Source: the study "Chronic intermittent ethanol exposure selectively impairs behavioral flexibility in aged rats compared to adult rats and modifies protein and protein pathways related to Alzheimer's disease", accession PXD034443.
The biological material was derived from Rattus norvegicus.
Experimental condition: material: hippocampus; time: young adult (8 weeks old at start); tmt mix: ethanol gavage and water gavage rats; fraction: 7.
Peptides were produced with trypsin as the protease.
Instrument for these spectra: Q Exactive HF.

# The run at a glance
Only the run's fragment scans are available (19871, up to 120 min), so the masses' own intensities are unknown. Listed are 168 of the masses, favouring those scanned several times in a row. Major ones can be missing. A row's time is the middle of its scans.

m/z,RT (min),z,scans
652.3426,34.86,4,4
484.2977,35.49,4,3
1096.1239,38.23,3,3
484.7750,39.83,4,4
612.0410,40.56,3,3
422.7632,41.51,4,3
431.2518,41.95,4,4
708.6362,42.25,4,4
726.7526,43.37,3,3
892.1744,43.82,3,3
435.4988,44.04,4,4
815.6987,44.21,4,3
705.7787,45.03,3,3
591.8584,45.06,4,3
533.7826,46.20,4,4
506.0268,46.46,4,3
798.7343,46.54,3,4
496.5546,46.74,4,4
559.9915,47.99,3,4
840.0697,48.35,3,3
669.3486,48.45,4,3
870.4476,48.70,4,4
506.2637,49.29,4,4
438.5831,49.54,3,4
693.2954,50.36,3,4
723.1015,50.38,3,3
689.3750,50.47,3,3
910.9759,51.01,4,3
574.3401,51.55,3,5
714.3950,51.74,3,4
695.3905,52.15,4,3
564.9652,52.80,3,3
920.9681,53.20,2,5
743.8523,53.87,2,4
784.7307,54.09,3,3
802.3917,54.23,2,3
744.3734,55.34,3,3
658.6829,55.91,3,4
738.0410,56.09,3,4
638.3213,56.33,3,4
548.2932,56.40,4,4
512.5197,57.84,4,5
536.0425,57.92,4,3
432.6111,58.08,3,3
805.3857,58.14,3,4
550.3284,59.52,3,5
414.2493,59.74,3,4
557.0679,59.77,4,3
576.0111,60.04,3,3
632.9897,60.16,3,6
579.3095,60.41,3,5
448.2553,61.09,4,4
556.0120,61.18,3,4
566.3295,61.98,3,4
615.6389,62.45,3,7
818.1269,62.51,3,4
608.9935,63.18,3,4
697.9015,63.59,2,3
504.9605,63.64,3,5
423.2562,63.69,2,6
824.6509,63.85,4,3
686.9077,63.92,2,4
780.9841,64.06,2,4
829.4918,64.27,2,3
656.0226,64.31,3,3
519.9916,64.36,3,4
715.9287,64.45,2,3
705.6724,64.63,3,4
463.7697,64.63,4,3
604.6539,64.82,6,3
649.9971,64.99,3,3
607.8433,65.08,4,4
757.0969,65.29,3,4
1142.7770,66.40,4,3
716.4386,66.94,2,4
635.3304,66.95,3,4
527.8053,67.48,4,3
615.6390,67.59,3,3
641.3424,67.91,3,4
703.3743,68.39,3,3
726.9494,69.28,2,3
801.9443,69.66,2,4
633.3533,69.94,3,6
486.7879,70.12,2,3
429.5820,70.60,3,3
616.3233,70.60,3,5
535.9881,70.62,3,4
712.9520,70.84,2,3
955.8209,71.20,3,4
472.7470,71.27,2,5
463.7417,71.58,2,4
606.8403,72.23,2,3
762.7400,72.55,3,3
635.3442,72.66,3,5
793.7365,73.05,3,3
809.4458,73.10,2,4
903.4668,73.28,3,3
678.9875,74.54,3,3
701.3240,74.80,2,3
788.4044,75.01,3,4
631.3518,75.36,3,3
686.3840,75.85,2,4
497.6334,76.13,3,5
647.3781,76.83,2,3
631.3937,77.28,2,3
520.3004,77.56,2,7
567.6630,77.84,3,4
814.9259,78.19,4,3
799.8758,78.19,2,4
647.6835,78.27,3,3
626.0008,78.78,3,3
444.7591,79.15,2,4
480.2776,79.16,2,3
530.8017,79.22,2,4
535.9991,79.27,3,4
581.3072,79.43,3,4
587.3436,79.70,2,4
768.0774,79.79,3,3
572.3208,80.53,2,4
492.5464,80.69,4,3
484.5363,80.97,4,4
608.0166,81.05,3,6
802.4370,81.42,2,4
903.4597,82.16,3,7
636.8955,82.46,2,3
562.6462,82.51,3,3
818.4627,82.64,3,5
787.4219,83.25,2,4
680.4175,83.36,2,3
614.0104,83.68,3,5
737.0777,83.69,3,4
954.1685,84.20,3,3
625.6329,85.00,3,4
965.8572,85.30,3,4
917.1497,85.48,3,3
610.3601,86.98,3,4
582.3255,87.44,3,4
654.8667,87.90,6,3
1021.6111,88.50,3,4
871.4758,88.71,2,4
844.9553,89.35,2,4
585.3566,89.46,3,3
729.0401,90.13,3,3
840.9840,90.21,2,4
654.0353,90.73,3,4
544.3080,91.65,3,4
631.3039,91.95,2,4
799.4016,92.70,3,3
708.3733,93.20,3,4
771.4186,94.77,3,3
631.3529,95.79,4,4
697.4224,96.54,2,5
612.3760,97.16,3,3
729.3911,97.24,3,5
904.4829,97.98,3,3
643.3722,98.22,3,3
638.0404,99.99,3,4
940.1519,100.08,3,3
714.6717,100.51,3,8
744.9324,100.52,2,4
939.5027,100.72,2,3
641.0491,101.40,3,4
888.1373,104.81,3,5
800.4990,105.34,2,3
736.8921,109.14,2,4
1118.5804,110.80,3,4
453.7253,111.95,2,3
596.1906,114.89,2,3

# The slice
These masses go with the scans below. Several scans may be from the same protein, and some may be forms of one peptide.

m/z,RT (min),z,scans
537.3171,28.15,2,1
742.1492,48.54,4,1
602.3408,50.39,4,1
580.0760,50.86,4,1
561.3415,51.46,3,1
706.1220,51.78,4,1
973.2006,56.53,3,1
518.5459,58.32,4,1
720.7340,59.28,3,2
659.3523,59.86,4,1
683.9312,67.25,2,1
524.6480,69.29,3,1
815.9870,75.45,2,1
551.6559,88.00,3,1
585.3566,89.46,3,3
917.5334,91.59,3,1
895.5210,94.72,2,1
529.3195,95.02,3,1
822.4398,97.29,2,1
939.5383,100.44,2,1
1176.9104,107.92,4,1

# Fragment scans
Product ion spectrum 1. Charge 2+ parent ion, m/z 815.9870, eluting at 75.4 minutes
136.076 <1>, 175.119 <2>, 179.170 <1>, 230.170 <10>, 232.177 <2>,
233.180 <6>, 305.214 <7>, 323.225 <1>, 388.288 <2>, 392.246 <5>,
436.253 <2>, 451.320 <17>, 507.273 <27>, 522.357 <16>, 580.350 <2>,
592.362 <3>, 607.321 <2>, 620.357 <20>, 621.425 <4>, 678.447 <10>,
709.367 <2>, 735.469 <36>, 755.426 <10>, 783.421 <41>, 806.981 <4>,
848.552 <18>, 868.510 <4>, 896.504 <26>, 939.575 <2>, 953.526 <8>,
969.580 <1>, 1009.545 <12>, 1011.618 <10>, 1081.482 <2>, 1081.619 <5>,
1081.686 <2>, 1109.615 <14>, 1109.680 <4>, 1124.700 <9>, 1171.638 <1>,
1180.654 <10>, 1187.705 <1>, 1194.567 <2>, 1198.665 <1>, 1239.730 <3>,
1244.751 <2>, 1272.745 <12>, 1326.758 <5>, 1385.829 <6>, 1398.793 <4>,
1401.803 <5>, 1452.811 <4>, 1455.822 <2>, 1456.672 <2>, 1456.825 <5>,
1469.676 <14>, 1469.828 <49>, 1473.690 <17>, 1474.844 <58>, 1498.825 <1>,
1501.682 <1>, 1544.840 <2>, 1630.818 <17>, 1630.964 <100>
Assignment: [TMTpro]-SDLYIGGVAK[TMTpro]
How sure: 0.99
From: Neurexin-1 (Nrxn1, Q63372)
Identified fragments: 136.076: Y immonium, 305.214: tag ion, 392.246: b1, 451.320: y1, 507.273: b2, 522.357: y2, 592.362: a3, 620.357: b3, 621.425: y3, 678.447: y4, 735.469: y5, 755.426: a4, 783.421: b4, 806.981: precursor-H2O++, 848.552: y6, 868.510: a5, 896.504: b5, 953.526: b6, 1011.618: y7, 1081.619: a8, 1109.615: b8, 1124.700: y8, 1180.654: b9, 1239.730: y9, 1630.964: precursor

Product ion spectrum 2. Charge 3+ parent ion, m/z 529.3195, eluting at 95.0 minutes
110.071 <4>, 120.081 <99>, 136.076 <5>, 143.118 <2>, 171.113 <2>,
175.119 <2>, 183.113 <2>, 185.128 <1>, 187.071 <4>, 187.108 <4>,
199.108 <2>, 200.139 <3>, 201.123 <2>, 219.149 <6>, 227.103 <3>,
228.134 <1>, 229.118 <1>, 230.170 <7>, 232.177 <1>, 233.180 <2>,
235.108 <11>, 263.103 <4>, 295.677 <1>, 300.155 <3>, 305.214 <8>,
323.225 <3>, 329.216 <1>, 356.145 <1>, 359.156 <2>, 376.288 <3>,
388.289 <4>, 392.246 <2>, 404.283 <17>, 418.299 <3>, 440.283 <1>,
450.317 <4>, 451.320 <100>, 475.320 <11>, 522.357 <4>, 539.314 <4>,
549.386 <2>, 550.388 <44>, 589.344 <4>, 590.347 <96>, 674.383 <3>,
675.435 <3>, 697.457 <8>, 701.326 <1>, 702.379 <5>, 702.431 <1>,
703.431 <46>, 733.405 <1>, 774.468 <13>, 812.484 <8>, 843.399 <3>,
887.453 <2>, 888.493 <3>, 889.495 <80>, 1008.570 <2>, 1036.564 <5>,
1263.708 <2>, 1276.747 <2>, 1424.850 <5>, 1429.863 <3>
Assignment: [TMTpro]-VADLADFVK[TMTpro]
How sure: 0.99
From: Mitochondrial intermediate peptidase (Mipep, Q01992)
Identified fragments: 120.081: F immonium, 185.128: internal LA, 187.071: internal AD, 201.123: internal DL-CO, 229.118: internal DL, 235.108: internal DF-CO, 263.103: internal DF, 300.155: internal ADL, 305.214: tag ion, 376.288: a1, 404.283: b1, 451.320: y1, 475.320: b2, 550.388: y2, 590.347: b3, 675.435: a4, 697.457: y3, 703.431: b4, 774.468: b5, 812.484: y4, 889.495: b6, 1008.570: a7, 1036.564: b7

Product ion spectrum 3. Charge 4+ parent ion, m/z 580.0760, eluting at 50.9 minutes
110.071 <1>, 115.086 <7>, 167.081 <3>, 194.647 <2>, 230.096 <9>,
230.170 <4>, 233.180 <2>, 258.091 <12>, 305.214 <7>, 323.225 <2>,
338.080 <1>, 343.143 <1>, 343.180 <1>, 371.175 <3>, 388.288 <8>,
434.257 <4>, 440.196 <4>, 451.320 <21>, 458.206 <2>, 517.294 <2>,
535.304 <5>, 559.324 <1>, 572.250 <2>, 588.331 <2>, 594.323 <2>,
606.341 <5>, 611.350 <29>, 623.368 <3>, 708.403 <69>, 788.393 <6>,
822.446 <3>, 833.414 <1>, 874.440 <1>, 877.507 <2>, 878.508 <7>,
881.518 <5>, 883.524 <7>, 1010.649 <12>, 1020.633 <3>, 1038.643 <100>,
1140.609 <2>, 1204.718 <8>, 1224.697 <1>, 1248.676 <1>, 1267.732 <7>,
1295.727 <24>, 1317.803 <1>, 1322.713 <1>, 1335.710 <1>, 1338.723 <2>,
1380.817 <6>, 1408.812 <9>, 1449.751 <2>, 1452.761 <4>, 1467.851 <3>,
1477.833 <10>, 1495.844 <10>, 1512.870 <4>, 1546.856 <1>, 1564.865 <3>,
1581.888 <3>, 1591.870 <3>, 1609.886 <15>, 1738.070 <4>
Assignment: [TMTpro]-ETAK[TMTpro]PC[Carbamidomethyl]LSNPC[Carbamidomethyl]K[TMTpro]
How sure: 0.99
From: Neurexin-1 (Nrxn1, Q63372)
Identified fragments: 230.096: internal PC[Carbamidomethyl]-CO, 258.091: internal PC[Carbamidomethyl], 305.214: tag ion, 371.175: internal PC[Carbamidomethyl]L, 434.257: b1, 451.320: y1, 458.206: internal PC[Carbamidomethyl]LS, 517.294: b2-H2O, 535.304: b2, 572.250: internal PC[Carbamidomethyl]LSN, 588.331: b3-H2O, 594.323: y2-NH3, 606.341: b3, 611.350: y2, 708.403: y3, 822.446: y4, 1010.649: a4, 1020.633: b4-H2O, 1038.643: b4, 1267.732: a6, 1295.727: b6, 1380.817: a7, 1408.812: b7, 1467.851: a8, 1477.833: b8-H2O, 1495.844: b8, 1581.888: a9, 1591.870: b9-H2O, 1609.886: b9

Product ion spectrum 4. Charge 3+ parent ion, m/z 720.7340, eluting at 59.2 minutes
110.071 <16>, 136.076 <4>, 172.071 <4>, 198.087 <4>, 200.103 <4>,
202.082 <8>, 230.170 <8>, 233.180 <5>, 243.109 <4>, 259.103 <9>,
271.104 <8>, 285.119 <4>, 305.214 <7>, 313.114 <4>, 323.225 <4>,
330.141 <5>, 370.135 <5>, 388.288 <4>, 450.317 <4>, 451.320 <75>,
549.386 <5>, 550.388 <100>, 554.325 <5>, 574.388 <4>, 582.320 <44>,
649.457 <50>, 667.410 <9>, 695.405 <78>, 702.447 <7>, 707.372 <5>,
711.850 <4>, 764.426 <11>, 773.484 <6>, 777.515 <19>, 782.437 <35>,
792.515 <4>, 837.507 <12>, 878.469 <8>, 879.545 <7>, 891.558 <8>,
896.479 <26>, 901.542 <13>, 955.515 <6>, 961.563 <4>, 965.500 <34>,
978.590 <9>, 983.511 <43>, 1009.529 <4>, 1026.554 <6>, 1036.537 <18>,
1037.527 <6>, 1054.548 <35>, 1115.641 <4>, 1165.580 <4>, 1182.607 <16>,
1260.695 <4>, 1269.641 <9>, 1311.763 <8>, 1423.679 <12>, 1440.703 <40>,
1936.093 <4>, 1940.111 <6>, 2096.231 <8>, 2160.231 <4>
Assignment: [TMTpro]-NYISNSAQSNGAVVK[TMTpro]
How sure: 0.99
From: Neurexin-1 (Nrxn1, Q63372) (or a close relative)
Identified fragments: 136.076: Y immonium, 172.071: internal NG, 200.103: internal AQ, 202.082: internal SN, 243.109: internal NGA, 259.103: internal SNG, 305.214: tag ion, 330.141: internal QSN, 451.320: y1, 550.388: y2, 554.325: a2, 582.320: b2, 649.457: y3, 667.410: a3, 695.405: b3, 764.426: b4-H2O, 777.515: y5, 782.437: b4, 878.469: b5-H2O, 891.558: y6, 896.479: b5, 955.515: a6, 961.563: y7-NH3, 965.500: b6-H2O, 978.590: y7, 983.511: b6, 1026.554: a7, 1036.537: b7-H2O, 1037.527: b7-NH3, 1054.548: b7, 1165.580: b8-NH3, 1182.607: b8, 1269.641: b9, 1423.679: b11-NH3, 1440.703: b11

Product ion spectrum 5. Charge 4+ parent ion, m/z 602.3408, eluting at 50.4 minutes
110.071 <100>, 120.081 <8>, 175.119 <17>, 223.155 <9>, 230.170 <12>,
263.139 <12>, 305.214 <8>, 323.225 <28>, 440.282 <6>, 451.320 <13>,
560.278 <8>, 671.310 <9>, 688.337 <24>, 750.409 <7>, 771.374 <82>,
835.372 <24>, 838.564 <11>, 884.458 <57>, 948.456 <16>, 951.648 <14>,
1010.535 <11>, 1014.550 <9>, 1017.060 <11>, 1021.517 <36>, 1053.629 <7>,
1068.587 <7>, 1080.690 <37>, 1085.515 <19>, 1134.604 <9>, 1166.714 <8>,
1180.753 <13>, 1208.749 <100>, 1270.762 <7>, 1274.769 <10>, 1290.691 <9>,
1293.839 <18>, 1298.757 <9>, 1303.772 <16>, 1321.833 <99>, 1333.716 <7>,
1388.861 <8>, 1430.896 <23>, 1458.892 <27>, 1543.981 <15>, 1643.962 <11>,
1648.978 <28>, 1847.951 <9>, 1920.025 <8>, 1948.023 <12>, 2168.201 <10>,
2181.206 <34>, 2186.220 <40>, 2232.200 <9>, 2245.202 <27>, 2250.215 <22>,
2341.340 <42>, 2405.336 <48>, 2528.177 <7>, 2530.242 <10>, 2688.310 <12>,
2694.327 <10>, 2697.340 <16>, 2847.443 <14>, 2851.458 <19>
Assignment: [TMTpro]-TK[TMTpro]LEQLHIM[Oxidation]QEQQR
How sure: 0.99
From: SCY1-like protein 2 (Scyl2, A0A0G2JVC2)
Identified fragments: 110.071: H immonium, 175.119: y1, 305.214: tag ion, 560.278: y4, 671.310: y5-NH3, 688.337: y5, 771.374: y6-CH4SO, 835.372: y6, 838.564: b2, 884.458: y7-CH4SO, 948.456: y7, 951.648: b3, 1021.517: y8-CH4SO, 1080.690: b4, 1085.515: y8, 1134.604: y9-CH4SO, 1180.753: a5, 1208.749: b5, 1293.839: a6, 1321.833: b6, 1430.896: a7, 1458.892: b7

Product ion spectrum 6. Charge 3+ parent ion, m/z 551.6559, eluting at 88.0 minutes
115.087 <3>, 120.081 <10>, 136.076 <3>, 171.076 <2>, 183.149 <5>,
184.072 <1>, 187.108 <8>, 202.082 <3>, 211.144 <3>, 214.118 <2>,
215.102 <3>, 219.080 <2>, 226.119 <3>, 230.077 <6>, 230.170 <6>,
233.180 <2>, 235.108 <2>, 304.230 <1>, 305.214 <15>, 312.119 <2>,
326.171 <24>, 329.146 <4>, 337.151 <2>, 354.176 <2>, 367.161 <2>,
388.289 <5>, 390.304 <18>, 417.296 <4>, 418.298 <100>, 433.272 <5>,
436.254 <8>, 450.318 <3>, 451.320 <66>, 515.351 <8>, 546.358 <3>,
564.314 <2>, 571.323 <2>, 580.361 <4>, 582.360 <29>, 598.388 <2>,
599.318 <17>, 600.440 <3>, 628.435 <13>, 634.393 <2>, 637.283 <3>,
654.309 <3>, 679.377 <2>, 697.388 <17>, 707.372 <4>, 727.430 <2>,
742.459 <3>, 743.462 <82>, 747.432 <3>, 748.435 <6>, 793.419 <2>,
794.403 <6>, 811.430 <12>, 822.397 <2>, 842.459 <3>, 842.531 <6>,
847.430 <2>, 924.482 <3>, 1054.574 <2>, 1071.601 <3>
Assignment: [TMTpro]-IPLDVNDMK[TMTpro]
How sure: 0.99
From: Cysteine desulfurase (Nfs1, Q99P39)
Identified fragments: 183.149: internal PL-CO, 187.108: internal DV-CO, 202.082: internal ND-CO, 211.144: internal PL, 214.118: internal VN, 215.102: internal DV, 230.077: internal ND, 305.214: tag ion, 326.171: internal PLD, 329.146: internal DVN, 390.304: a1, 418.298: b1, 451.320: y1, 515.351: b2, 582.360: y2, 600.440: a3, 628.435: b3, 654.309: internal PLDVND, 679.377: y3-H2O, 697.388: y3, 743.462: b4, 793.419: y4-H2O, 794.403: y4-NH3, 811.430: y4, 842.531: b5, 1054.574: b7-NH3, 1071.601: b7

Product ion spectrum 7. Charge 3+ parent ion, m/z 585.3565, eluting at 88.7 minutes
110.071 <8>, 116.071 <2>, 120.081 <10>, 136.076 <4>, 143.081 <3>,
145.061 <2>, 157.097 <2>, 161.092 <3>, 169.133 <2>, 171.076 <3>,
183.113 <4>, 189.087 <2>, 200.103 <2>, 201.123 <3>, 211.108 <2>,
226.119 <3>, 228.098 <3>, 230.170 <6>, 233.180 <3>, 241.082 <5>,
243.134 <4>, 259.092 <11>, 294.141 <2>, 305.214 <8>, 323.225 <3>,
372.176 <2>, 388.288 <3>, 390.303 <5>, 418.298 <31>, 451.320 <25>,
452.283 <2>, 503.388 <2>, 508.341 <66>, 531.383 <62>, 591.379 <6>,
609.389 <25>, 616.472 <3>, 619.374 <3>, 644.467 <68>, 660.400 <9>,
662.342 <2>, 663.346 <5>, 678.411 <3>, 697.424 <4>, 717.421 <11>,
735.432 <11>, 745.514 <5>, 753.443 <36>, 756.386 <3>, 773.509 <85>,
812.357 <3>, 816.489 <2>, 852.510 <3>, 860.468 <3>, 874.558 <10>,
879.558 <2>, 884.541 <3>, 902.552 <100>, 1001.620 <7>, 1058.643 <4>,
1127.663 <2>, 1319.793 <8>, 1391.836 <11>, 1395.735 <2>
Assignment: [TMTpro]-LLLEEVGSTGK[TMTpro]
How sure: 0.99
From: Double zinc ribbon and ankyrin repeat-containing protein 1 (Dzank1, D4A039)
Identified fragments: 145.061: internal GS, 157.097: internal VG, 161.092: internal ST-CO, 171.076: internal ST-H2O, 189.087: internal ST, 241.082: internal EE-H2O, 243.134: internal LE, 259.092: internal EE, 305.214: tag ion, 372.176: internal LEE, 390.303: a1, 418.298: b1, 451.320: y1, 503.388: a2, 508.341: y2, 531.383: b2, 591.379: y3-H2O, 609.389: y3, 616.472: a3, 644.467: b3, 678.411: y4-H2O, 735.432: y5-H2O, 745.514: a4, 753.443: y5, 773.509: b4, 852.510: y6, 874.558: a5, 884.541: b5-H2O, 902.552: b5, 1001.620: b6, 1058.643: b7, 1127.663: b8-H2O

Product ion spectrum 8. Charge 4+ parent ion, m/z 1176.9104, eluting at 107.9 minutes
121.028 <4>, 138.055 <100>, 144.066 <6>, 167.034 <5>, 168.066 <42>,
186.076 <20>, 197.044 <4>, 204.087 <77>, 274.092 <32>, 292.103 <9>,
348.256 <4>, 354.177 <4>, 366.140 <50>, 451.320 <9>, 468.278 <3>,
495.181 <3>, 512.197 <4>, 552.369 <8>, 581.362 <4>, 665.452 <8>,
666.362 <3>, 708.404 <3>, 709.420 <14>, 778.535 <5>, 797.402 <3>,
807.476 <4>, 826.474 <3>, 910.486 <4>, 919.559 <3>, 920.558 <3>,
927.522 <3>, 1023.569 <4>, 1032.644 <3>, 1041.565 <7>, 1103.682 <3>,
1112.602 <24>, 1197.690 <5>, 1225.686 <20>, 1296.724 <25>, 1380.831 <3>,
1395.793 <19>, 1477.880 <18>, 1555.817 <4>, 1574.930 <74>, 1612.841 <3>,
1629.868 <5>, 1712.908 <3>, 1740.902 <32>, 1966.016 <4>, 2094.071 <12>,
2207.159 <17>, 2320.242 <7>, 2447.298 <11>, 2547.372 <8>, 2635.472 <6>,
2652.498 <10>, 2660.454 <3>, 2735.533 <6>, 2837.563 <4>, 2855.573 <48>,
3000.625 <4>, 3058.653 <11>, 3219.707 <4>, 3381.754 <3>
Assignment: [TMTpro]-GVDHLTNAIAVC[Carbamidomethyl]GQPQQLLQVLQQTLPPPVFQMLLTK[TMTpro]
How sure: 0.99
From: Mitochondrial import receptor subunit TOM20 homolog (Tomm20, Q62760)
Identified fragments: 354.177: internal QPQ, 451.320: y1, 552.369: y2, 665.452: y3, 666.362: internal PPPVFQ, 708.404: internal PQQLLQ, 778.535: y4, 826.474: b5, 927.522: b6, 1041.565: b7, 1112.602: b8, 1197.690: a9, 1225.686: b9, 1296.724: b10, 1380.831: y9, 1395.793: b11, 1477.880: y10, 1555.817: b12, 1574.930: y11, 1612.841: b13, 1712.908: a14, 1740.902: b14, 1966.016: b16, 2094.071: b17, 2207.159: b18, 2320.242: b19, 2547.372: b21, 2660.454: b22

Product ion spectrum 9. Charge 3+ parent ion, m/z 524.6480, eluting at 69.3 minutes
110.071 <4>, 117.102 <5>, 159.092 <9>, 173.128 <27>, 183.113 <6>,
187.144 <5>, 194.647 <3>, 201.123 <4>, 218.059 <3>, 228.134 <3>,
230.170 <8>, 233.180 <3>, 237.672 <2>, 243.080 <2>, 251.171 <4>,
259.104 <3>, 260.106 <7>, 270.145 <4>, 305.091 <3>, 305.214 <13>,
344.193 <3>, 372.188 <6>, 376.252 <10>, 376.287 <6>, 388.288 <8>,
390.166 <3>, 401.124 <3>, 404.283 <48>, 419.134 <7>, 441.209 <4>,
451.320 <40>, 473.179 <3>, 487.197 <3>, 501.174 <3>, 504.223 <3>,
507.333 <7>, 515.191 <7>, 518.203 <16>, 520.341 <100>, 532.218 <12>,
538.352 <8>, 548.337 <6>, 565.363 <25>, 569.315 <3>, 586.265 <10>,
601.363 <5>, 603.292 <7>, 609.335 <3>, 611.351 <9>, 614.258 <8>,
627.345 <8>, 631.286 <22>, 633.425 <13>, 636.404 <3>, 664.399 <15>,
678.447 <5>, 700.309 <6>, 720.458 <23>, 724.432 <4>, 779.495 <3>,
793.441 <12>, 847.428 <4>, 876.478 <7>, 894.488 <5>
Assignment: [TMTpro]-VPYETLNK[TMTpro]
How sure: 0.99
From: E3 ubiquitin-protein transferase MAEA (Maea, Q5RKJ1)
Identified fragments: 305.214: tag ion, 376.287: a1, 390.166: internal PYE, 404.283: b1, 451.320: y1, 548.337: y2-NH3, 565.363: y2, 636.404: a3, 664.399: b3, 678.447: y3, 779.495: y4, 793.441: b4, 876.478: b5-H2O, 894.488: b5

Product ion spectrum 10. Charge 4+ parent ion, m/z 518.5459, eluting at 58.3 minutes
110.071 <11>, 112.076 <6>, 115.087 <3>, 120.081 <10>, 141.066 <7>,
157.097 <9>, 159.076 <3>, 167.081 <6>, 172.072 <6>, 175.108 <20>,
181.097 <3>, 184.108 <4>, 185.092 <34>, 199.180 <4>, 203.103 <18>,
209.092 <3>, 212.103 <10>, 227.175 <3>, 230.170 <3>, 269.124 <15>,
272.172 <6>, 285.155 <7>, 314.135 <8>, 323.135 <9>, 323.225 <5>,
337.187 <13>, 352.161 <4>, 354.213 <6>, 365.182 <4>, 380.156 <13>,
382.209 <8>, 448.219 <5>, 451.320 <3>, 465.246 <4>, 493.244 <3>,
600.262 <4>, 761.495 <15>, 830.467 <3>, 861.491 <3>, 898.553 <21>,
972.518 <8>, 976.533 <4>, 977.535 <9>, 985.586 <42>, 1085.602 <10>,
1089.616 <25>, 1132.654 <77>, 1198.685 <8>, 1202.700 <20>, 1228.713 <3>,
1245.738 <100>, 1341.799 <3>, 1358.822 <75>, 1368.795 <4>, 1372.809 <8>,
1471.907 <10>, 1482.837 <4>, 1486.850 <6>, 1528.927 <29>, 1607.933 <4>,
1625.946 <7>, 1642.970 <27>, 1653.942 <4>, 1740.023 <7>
Assignment: TTEPNGLILFSHGK[TMTpro]PR
How sure: 0.99
From: Neurexin-1 (Nrxn1, Q63372)
Identified fragments: 110.071: H immonium, 120.081: F immonium, 172.072: internal NG, 175.108: a2, 184.108: internal PN-CO, 185.092: b2-H2O, 199.180: internal LI-CO, 203.103: b2, 212.103: internal PN, 227.175: internal LI, 269.124: internal PNG, 272.172: y2, 285.155: internal NGL, 314.135: b3-H2O, 382.209: internal PNGL, 600.262: b6, 761.495: y4, 898.553: y5, 985.586: y6, 1132.654: y7, 1228.713: y8-NH3, 1245.738: y8, 1341.799: y9-NH3, 1358.822: y9, 1471.907: y10, 1528.927: y11, 1625.946: y12-NH3, 1642.970: y12, 1740.023: y13

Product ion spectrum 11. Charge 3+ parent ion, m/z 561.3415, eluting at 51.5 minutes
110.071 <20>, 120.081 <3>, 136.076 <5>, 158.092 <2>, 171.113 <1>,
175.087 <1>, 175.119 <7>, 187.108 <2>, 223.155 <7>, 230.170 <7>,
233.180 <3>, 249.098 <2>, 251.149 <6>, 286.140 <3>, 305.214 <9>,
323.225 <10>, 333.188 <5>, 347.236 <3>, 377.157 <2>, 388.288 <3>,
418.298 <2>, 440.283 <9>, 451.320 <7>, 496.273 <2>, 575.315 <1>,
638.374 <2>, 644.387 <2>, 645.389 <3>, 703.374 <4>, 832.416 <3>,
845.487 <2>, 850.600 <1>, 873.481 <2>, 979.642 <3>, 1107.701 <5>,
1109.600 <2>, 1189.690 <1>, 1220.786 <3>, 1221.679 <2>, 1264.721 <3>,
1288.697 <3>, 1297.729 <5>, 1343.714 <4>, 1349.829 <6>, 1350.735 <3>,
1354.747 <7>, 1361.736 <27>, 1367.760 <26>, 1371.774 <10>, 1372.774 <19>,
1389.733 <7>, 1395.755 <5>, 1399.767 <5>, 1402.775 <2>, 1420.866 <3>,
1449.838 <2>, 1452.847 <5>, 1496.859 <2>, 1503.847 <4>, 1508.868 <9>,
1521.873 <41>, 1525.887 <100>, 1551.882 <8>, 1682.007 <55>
Assignment: [TMTpro]-LK[TMTpro]EQLEASR
How sure: 0.90
From: Afadin- and alpha-actinin-binding protein (Ssx2ip, Q8CGZ2)
Identified fragments: 158.092: y1-NH3, 175.119: y1, 305.214: tag ion, 333.188: y3, 418.298: b1, 575.315: y5, 703.374: y6, 832.416: y7, 850.600: b2, 979.642: b3, 1107.701: b4, 1220.786: b5, 1264.721: y8, 1349.829: b6, 1420.866: b7, 1682.007: precursor

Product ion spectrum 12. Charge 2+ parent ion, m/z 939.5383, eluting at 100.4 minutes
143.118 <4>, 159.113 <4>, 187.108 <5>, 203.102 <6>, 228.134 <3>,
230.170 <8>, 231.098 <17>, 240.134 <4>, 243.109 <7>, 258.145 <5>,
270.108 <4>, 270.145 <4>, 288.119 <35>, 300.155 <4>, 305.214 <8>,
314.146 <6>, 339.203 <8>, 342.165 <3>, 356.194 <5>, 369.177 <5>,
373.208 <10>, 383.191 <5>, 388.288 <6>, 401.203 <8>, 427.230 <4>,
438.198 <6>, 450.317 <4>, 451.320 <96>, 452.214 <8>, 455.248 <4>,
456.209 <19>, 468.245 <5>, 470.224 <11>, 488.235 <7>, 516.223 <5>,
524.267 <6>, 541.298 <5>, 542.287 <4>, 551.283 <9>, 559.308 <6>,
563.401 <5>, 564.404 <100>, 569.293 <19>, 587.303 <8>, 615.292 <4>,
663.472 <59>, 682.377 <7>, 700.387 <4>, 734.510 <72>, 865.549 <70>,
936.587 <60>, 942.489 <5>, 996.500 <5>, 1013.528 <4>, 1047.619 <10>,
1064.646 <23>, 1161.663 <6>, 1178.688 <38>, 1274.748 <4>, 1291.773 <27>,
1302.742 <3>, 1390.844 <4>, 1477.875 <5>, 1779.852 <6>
Assignment: TEGLSVLNQAMAVIK[TMTpro]
How sure: 0.99
From: Eukaryotic translation initiation factor 2 subunit 1 (Eif2s1, P68101)
Identified fragments: 159.113: internal SV-CO, 187.108: internal SV, 203.102: a2, 228.134: internal LN, 231.098: b2, 240.134: internal GLS-H2O, 243.109: internal NQ, 258.145: internal GLS, 270.108: b3-H2O, 288.119: b3, 300.155: internal EGL, 305.214: tag ion, 314.146: internal NQA, 356.194: internal LNQ, 373.208: a4, 383.191: b4-H2O, 401.203: b4, 427.230: internal LNQA, 451.320: y1, 470.224: b5-H2O, 488.235: b5, 559.308: a6, 564.404: y2, 569.293: b6-H2O, 587.303: b6, 663.472: y3, 682.377: b7-H2O, 700.387: b7, 734.510: y4, 865.549: y5, 936.587: y6, 942.489: b9, 996.500: b10-NH3, 1013.528: b10, 1047.619: y7-NH3, 1064.646: y7, 1161.663: y8-NH3, 1178.688: y8, 1274.748: y9-NH3, 1291.773: y9, 1390.844: y10, 1477.875: y11

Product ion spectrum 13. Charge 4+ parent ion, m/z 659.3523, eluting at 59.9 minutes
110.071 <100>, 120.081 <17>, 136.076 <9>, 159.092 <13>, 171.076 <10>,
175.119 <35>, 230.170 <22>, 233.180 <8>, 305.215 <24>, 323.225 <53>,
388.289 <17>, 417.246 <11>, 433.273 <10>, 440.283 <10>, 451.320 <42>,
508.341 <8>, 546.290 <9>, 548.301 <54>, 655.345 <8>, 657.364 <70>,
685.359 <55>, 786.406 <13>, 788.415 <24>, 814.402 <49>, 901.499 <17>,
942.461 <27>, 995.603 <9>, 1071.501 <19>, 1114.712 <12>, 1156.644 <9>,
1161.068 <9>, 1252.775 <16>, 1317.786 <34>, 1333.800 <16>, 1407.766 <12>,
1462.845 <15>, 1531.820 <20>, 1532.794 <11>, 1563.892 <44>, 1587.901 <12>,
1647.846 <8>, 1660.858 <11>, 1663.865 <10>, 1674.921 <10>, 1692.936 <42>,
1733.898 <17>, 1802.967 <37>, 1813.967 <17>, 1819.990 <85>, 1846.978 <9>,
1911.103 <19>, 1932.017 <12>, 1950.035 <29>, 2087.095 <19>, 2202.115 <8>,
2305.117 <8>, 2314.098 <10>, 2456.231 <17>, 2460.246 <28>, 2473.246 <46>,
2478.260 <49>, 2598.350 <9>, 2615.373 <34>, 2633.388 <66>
Assignment: [TMTpro]-QDHEQETEK[TMTpro]LELEIER
How sure: 0.99
From: Afadin- and alpha-actinin-binding protein (Ssx2ip, Q8CGZ2)
Identified fragments: 110.071: H immonium, 175.119: y1, 305.215: tag ion, 417.246: y3, 433.273: b1, 546.290: y4, 548.301: b2, 657.364: a3, 685.359: b3, 786.406: a4, 788.415: y6, 814.402: b4, 901.499: y7, 942.461: b5, 1071.501: b6, 1333.800: y8, 1462.845: y9, 1563.892: y10, 1674.921: y11-H2O, 1692.936: y11, 1733.898: b9, 1846.978: b10, 1932.017: y13-H2O, 1950.035: y13, 2087.095: y14, 2202.115: y15

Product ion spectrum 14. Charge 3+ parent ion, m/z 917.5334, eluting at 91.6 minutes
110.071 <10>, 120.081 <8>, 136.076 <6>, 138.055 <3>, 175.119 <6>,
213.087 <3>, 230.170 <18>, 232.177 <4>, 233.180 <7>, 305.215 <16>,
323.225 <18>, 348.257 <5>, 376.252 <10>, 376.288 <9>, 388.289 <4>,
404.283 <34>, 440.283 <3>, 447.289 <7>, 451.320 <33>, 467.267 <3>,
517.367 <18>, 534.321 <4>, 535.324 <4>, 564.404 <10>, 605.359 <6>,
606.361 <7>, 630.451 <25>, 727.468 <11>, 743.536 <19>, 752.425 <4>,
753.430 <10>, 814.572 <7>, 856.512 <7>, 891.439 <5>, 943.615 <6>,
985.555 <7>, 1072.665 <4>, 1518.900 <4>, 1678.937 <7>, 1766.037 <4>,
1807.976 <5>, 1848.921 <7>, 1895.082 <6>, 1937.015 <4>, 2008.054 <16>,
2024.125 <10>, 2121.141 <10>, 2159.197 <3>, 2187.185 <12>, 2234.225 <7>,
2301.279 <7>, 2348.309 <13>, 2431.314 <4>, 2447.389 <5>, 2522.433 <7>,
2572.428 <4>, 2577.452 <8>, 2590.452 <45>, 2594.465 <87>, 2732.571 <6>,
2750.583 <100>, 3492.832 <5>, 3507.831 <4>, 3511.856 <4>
Assignment: [TMTpro]-VLLIAEEC[Carbamidomethyl]TK[TMTpro]EEYIK[TMTpro]
How sure: 0.99
From: SCY1-like protein 2 (Scyl2, A0A0G2JVC2)
Identified fragments: 136.076: Y immonium, 305.215: tag ion, 376.288: a1, 404.283: b1, 451.320: y1, 517.367: b2, 564.404: y2, 630.451: b3, 727.468: y3, 743.536: b4, 814.572: b5, 856.512: y4, 943.615: b6, 985.555: y5, 1072.665: b7, 1518.900: y7, 1678.937: y8, 1766.037: b10, 1807.976: y9, 1895.082: b11, 1937.015: y10, 2008.054: y11, 2024.125: b12, 2121.141: y12, 2159.197: a13, 2187.185: b13, 2234.225: y13, 2750.583: precursor

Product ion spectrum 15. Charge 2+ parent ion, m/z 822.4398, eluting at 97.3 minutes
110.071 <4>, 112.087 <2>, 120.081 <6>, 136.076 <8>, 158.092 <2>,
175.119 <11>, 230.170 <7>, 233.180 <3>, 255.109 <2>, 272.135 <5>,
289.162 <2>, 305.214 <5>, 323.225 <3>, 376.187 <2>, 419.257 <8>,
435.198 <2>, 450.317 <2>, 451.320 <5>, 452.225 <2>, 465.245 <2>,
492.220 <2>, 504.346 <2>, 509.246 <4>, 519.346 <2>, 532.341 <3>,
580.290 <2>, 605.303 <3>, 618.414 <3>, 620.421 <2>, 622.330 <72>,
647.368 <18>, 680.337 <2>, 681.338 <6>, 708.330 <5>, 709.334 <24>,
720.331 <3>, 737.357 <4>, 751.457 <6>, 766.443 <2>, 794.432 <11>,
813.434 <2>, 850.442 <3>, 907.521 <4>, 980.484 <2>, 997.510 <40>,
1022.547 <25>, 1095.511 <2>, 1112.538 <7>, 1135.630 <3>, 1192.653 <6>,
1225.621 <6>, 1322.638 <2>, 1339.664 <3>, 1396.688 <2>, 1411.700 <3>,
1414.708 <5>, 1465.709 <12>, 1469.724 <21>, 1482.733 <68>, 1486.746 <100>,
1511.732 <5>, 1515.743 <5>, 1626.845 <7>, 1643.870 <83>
Assignment: [TMTpro]-NLDFLDLGYNR
How sure: 0.99
From: Leucine-rich repeat transmembrane neuronal protein 4 (Lrrtm4, B4F7C5)
Identified fragments: 112.087: R-NH3 immonium, 120.081: F immonium, 136.076: Y immonium, 158.092: y1-NH3, 175.119: y1, 272.135: y2-NH3, 289.162: y2, 305.214: tag ion, 376.187: internal LDF, 419.257: b1, 435.198: y3-NH3, 452.225: y3, 492.220: y4-NH3, 504.346: a2, 509.246: y4, 532.341: b2, 605.303: y5-NH3, 622.330: y5, 647.368: b3, 720.331: y6-NH3, 737.357: y6, 766.443: a4, 794.432: b4, 813.434: precursor-H2O++, 850.442: y7, 907.521: b5, 980.484: y8-NH3, 997.510: y8, 1022.547: b6, 1095.511: y9-NH3, 1112.538: y9, 1135.630: b7, 1192.653: b8, 1225.621: y10, 1643.870: precursor

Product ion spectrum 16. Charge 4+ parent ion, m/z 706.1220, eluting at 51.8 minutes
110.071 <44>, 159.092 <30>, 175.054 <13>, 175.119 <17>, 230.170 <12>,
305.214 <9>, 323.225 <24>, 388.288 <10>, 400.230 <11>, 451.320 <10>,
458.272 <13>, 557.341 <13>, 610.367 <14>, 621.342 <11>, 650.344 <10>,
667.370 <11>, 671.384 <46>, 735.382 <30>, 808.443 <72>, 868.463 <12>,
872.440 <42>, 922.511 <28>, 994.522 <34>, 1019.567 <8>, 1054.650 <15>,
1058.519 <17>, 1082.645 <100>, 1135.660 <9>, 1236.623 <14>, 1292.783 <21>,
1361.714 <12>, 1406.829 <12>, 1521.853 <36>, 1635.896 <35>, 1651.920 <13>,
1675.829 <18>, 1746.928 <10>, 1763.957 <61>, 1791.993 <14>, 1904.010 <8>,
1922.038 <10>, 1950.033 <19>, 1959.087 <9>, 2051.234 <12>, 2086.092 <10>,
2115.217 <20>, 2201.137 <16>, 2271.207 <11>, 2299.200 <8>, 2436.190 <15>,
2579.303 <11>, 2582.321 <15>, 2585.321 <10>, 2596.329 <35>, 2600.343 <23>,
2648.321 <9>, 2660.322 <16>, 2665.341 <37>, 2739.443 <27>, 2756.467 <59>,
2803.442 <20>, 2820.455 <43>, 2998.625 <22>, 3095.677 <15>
Assignment: [TMTpro]-GSSNK[TMTpro]PLNDNQWHNVM[Oxidation]ISR
How sure: 0.99
From: Neurexin-1 (Nrxn1, Q63372)
Identified fragments: 110.071: H immonium, 159.092: W immonium, 175.119: y1, 305.214: tag ion, 458.272: y4-CH4SO, 557.341: y5-CH4SO, 621.342: y5, 650.344: b4, 671.384: y6-CH4SO, 735.382: y6, 808.443: y7-CH4SO, 872.440: y7, 994.522: y8-CH4SO, 1054.650: a5, 1058.519: y8, 1082.645: b5, 1236.623: y10-CH4SO, 1292.783: b7, 1406.829: b8, 1521.853: b9, 1635.896: b10, 1675.829: y14-CH4SO, 1746.928: b11-NH3, 1763.957: b11, 1922.038: a12, 1950.033: b12, 2201.137: b14

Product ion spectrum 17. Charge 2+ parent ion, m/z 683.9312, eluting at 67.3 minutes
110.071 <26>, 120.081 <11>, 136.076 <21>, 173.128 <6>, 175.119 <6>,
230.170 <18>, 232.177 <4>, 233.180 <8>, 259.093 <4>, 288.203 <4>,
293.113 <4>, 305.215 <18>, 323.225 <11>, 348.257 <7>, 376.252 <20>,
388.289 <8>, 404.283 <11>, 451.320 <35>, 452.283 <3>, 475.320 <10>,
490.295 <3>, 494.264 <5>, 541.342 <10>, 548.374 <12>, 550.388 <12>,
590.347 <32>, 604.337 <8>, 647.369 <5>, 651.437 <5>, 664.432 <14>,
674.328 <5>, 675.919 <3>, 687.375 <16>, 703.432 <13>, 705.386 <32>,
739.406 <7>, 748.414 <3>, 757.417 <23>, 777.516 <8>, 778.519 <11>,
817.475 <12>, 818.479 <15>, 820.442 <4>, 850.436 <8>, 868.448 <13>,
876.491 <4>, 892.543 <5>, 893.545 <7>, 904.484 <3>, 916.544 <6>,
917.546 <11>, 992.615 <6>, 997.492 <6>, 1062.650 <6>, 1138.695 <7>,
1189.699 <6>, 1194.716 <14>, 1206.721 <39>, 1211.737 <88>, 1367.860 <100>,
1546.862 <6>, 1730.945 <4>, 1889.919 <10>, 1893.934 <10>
Assignment: [TMTpro]-AVDLNVK[TMTpro]
How sure: 0.99
From: Mitochondrial intermediate peptidase (Mipep, Q01992)
Identified fragments: 305.215: tag ion, 348.257: a1, 376.252: b1, 451.320: y1, 475.320: b2, 550.388: y2, 590.347: b3, 664.432: y3, 703.432: b4, 777.516: y4, 817.475: b5, 892.543: y5, 916.544: b6

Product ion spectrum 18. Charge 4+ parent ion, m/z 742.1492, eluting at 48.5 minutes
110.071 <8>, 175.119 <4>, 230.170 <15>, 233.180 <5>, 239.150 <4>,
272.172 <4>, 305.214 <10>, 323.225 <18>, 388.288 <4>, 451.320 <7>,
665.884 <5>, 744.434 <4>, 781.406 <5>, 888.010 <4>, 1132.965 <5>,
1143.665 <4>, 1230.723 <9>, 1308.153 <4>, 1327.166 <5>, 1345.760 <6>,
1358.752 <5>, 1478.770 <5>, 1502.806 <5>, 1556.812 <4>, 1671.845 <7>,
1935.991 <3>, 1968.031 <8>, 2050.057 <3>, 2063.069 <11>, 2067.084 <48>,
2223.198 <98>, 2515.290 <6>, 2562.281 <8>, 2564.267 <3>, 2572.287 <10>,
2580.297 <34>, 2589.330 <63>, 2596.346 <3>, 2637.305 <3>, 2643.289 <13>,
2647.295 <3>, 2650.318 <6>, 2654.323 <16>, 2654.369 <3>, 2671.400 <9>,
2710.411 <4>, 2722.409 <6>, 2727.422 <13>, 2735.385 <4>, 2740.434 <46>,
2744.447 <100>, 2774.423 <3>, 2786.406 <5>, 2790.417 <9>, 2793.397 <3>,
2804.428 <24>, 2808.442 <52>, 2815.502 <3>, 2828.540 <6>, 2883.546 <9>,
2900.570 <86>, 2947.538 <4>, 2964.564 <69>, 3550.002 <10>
Assignment: [TMTpro]-YK[TMTpro]ENSQM[Oxidation]DDK[TMTpro]W[Dioxidation]EK[TMTpro]
How sure: 0.40
Not ruled out: something unlisted, probability 0.60
From: Vacuolar protein sorting-associated protein 35 (Vps35, A0A8I6AI89), if the peptide is right
Identified fragments: 305.214: tag ion, 451.320: y1, 781.406: y3-NH3, 1143.665: b4, 1230.723: y4, 1345.760: y5, 1358.752: b6, 1556.812: b8-CH4SO, 1671.845: b9-CH4SO

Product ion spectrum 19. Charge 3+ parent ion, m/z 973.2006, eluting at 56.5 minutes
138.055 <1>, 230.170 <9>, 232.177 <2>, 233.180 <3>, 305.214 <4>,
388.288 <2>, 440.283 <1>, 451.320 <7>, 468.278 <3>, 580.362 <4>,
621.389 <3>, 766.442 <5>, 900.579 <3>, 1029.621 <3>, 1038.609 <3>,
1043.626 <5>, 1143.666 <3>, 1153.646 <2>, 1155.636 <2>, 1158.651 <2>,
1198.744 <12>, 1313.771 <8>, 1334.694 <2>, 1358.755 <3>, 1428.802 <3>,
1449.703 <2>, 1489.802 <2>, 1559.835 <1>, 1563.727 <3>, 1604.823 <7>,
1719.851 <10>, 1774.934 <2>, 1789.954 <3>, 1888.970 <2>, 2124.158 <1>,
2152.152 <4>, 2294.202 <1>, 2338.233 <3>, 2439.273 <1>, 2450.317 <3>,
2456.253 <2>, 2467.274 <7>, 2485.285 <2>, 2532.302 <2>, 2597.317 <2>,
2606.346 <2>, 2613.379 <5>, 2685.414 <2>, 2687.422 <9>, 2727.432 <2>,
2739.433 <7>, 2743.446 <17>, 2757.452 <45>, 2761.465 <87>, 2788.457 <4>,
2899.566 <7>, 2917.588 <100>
Assignment: [TMTpro]-YK[TMTpro]ENSQMDDK[TMTpro]WEK[TMTpro]
How sure: 0.99
From: Vacuolar protein sorting-associated protein 35 (Vps35, A0A8I6AI89)
Identified fragments: 305.214: tag ion, 440.283: a1, 451.320: y1, 468.278: b1, 580.362: y2, 766.442: y3, 900.579: b2, 1029.621: b3, 1143.666: b4, 1198.744: y4, 1313.771: y5, 1358.755: b6, 1428.802: y6, 1489.802: b7, 1559.835: y7, 1604.823: b8, 1719.851: b9, 1774.934: y9, 1888.970: y10, 2124.158: a10, 2152.152: b10, 2338.233: b11, 2439.273: a12, 2450.317: y12, 2467.274: b12, 2917.588: precursor

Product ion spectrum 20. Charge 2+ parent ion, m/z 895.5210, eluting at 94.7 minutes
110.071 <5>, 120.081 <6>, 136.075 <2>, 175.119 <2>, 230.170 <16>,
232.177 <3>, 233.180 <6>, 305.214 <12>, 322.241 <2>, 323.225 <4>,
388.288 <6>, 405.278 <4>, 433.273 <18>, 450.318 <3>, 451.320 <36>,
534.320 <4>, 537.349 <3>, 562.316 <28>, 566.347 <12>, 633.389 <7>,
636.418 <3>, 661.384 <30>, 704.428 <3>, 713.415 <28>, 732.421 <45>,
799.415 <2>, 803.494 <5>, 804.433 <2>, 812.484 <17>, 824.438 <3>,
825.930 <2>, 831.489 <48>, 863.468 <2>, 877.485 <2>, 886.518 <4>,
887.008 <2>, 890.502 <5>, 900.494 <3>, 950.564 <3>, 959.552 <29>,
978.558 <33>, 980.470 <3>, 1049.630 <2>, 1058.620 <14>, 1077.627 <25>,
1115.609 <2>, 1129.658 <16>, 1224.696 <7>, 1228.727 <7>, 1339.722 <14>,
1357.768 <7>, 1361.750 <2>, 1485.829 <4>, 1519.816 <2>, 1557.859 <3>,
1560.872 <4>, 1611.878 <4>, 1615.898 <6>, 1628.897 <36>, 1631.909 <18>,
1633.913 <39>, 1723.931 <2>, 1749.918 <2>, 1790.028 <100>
Assignment: [TMTpro]-QEVAVFVFDK[TMTpro]
How sure: 0.99
From: SCY1-like protein 2 (Scyl2, A0A0G2JVC2)
Identified fragments: 120.081: F immonium, 305.214: tag ion, 405.278: a1, 433.273: b1, 451.320: y1, 534.320: a2, 562.316: b2, 566.347: y2, 633.389: a3, 661.384: b3, 704.428: a4, 713.415: y3, 732.421: b4, 803.494: a5, 812.484: y4, 831.489: b5, 886.518: precursor-H2O++, 887.008: precursor-NH3++, 950.564: a6, 959.552: y5, 978.558: b6, 1049.630: a7, 1058.620: y6, 1077.627: b7, 1129.658: y7, 1224.696: b8, 1228.727: y8, 1339.722: b9, 1357.768: y9, 1790.028: precursor

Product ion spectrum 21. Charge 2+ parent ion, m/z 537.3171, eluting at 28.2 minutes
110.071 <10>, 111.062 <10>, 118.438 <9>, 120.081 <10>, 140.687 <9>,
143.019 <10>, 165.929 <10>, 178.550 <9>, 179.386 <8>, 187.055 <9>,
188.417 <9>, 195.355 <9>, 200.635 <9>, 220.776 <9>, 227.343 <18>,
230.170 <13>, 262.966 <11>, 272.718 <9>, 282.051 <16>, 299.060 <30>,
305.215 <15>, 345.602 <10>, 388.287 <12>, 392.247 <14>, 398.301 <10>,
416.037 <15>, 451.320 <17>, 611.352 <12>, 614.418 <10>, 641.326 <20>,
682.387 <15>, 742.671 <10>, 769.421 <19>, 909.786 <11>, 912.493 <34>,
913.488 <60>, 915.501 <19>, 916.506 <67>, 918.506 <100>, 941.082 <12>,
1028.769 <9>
Assignment: [TMTpro]-TGELPPR
How sure: 0.45
Not ruled out: something unlisted, probability 0.55
From: Zinc finger CCCH type containing 10 (Zc3h10, A0A8I5ZUG4), if the peptide is right
Identified fragments: 305.215: tag ion, 611.352: y5

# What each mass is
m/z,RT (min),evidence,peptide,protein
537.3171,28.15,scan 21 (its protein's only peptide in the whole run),[TMTpro]-TGELPPR (only a guess),"Zc3h10, if the peptide is right (rests on one peptide)"
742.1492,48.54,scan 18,[TMTpro]-YK[TMTpro]ENSQM[Oxidation]DDK[TMTpro]W[Dioxidation]EK[TMTpro] (only a guess),"Vps35, if the peptide is right"
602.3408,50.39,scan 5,[TMTpro]-TK[TMTpro]LEQLHIM[Oxidation]QEQQR,Scyl2
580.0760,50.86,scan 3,[TMTpro]-ETAK[TMTpro]PC[Carbamidomethyl]LSNPC[Carbamidomethyl]K[TMTpro],Nrxn1
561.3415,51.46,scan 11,[TMTpro]-LK[TMTpro]EQLEASR,Ssx2ip
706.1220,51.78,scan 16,[TMTpro]-GSSNK[TMTpro]PLNDNQWHNVM[Oxidation]ISR,Nrxn1
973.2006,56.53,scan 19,[TMTpro]-YK[TMTpro]ENSQMDDK[TMTpro]WEK[TMTpro],Vps35
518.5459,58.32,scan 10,TTEPNGLILFSHGK[TMTpro]PR,Nrxn1
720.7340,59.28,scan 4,[TMTpro]-NYISNSAQSNGAVVK[TMTpro],Nrxn1 (or a close relative)
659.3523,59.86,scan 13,[TMTpro]-QDHEQETEK[TMTpro]LELEIER,Ssx2ip
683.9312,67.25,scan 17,[TMTpro]-AVDLNVK[TMTpro],Mipep
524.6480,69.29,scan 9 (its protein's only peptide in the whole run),[TMTpro]-VPYETLNK[TMTpro],Maea (rests on one peptide)
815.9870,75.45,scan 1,[TMTpro]-SDLYIGGVAK[TMTpro],Nrxn1
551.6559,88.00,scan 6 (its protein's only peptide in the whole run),[TMTpro]-IPLDVNDMK[TMTpro],Nfs1 (rests on one peptide)
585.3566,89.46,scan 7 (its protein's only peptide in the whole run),[TMTpro]-LLLEEVGSTGK[TMTpro],Dzank1 (rests on one peptide)
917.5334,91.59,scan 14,[TMTpro]-VLLIAEEC[Carbamidomethyl]TK[TMTpro]EEYIK[TMTpro],Scyl2
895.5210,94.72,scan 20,[TMTpro]-QEVAVFVFDK[TMTpro],Scyl2
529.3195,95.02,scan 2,[TMTpro]-VADLADFVK[TMTpro],Mipep
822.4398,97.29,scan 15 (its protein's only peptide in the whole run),[TMTpro]-NLDFLDLGYNR,Lrrtm4 (rests on one peptide)
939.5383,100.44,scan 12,TEGLSVLNQAMAVIK[TMTpro],Eif2s1
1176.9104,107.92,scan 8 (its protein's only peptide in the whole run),[TMTpro]-GVDHLTNAIAVC[Carbamidomethyl]GQPQQLLQVLQQTLPPPVFQMLLTK[TMTpro],Tomm20 (rests on one peptide)

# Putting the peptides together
- Scans 1, 3, 4, 10 and 16: 5 peptides of Neurexin-1 (Nrxn1, Q63372). These scans cover residues 533-548, 698-709, 1000-1018, 1047-1056 and 1493-1507 of its 1530 residues. 1 of the peptides could also come from a close relative.
- Scans 2 and 17: 2 peptides of Mitochondrial intermediate peptidase (Mipep, Q01992). These scans cover residues 116-124 and 203-209 of its 710 residues.
- Scans 5, 14 and 20: 3 peptides of SCY1-like protein 2 (Scyl2, A0A0G2JVC2). These scans cover residues 59-68, 393-407 and 612-625 of its 934 residues.
- Scans 11 and 13: 2 peptides of Afadin- and alpha-actinin-binding protein (Ssx2ip, Q8CGZ2). These scans cover residues 141-149 and 378-393 of its 613 residues.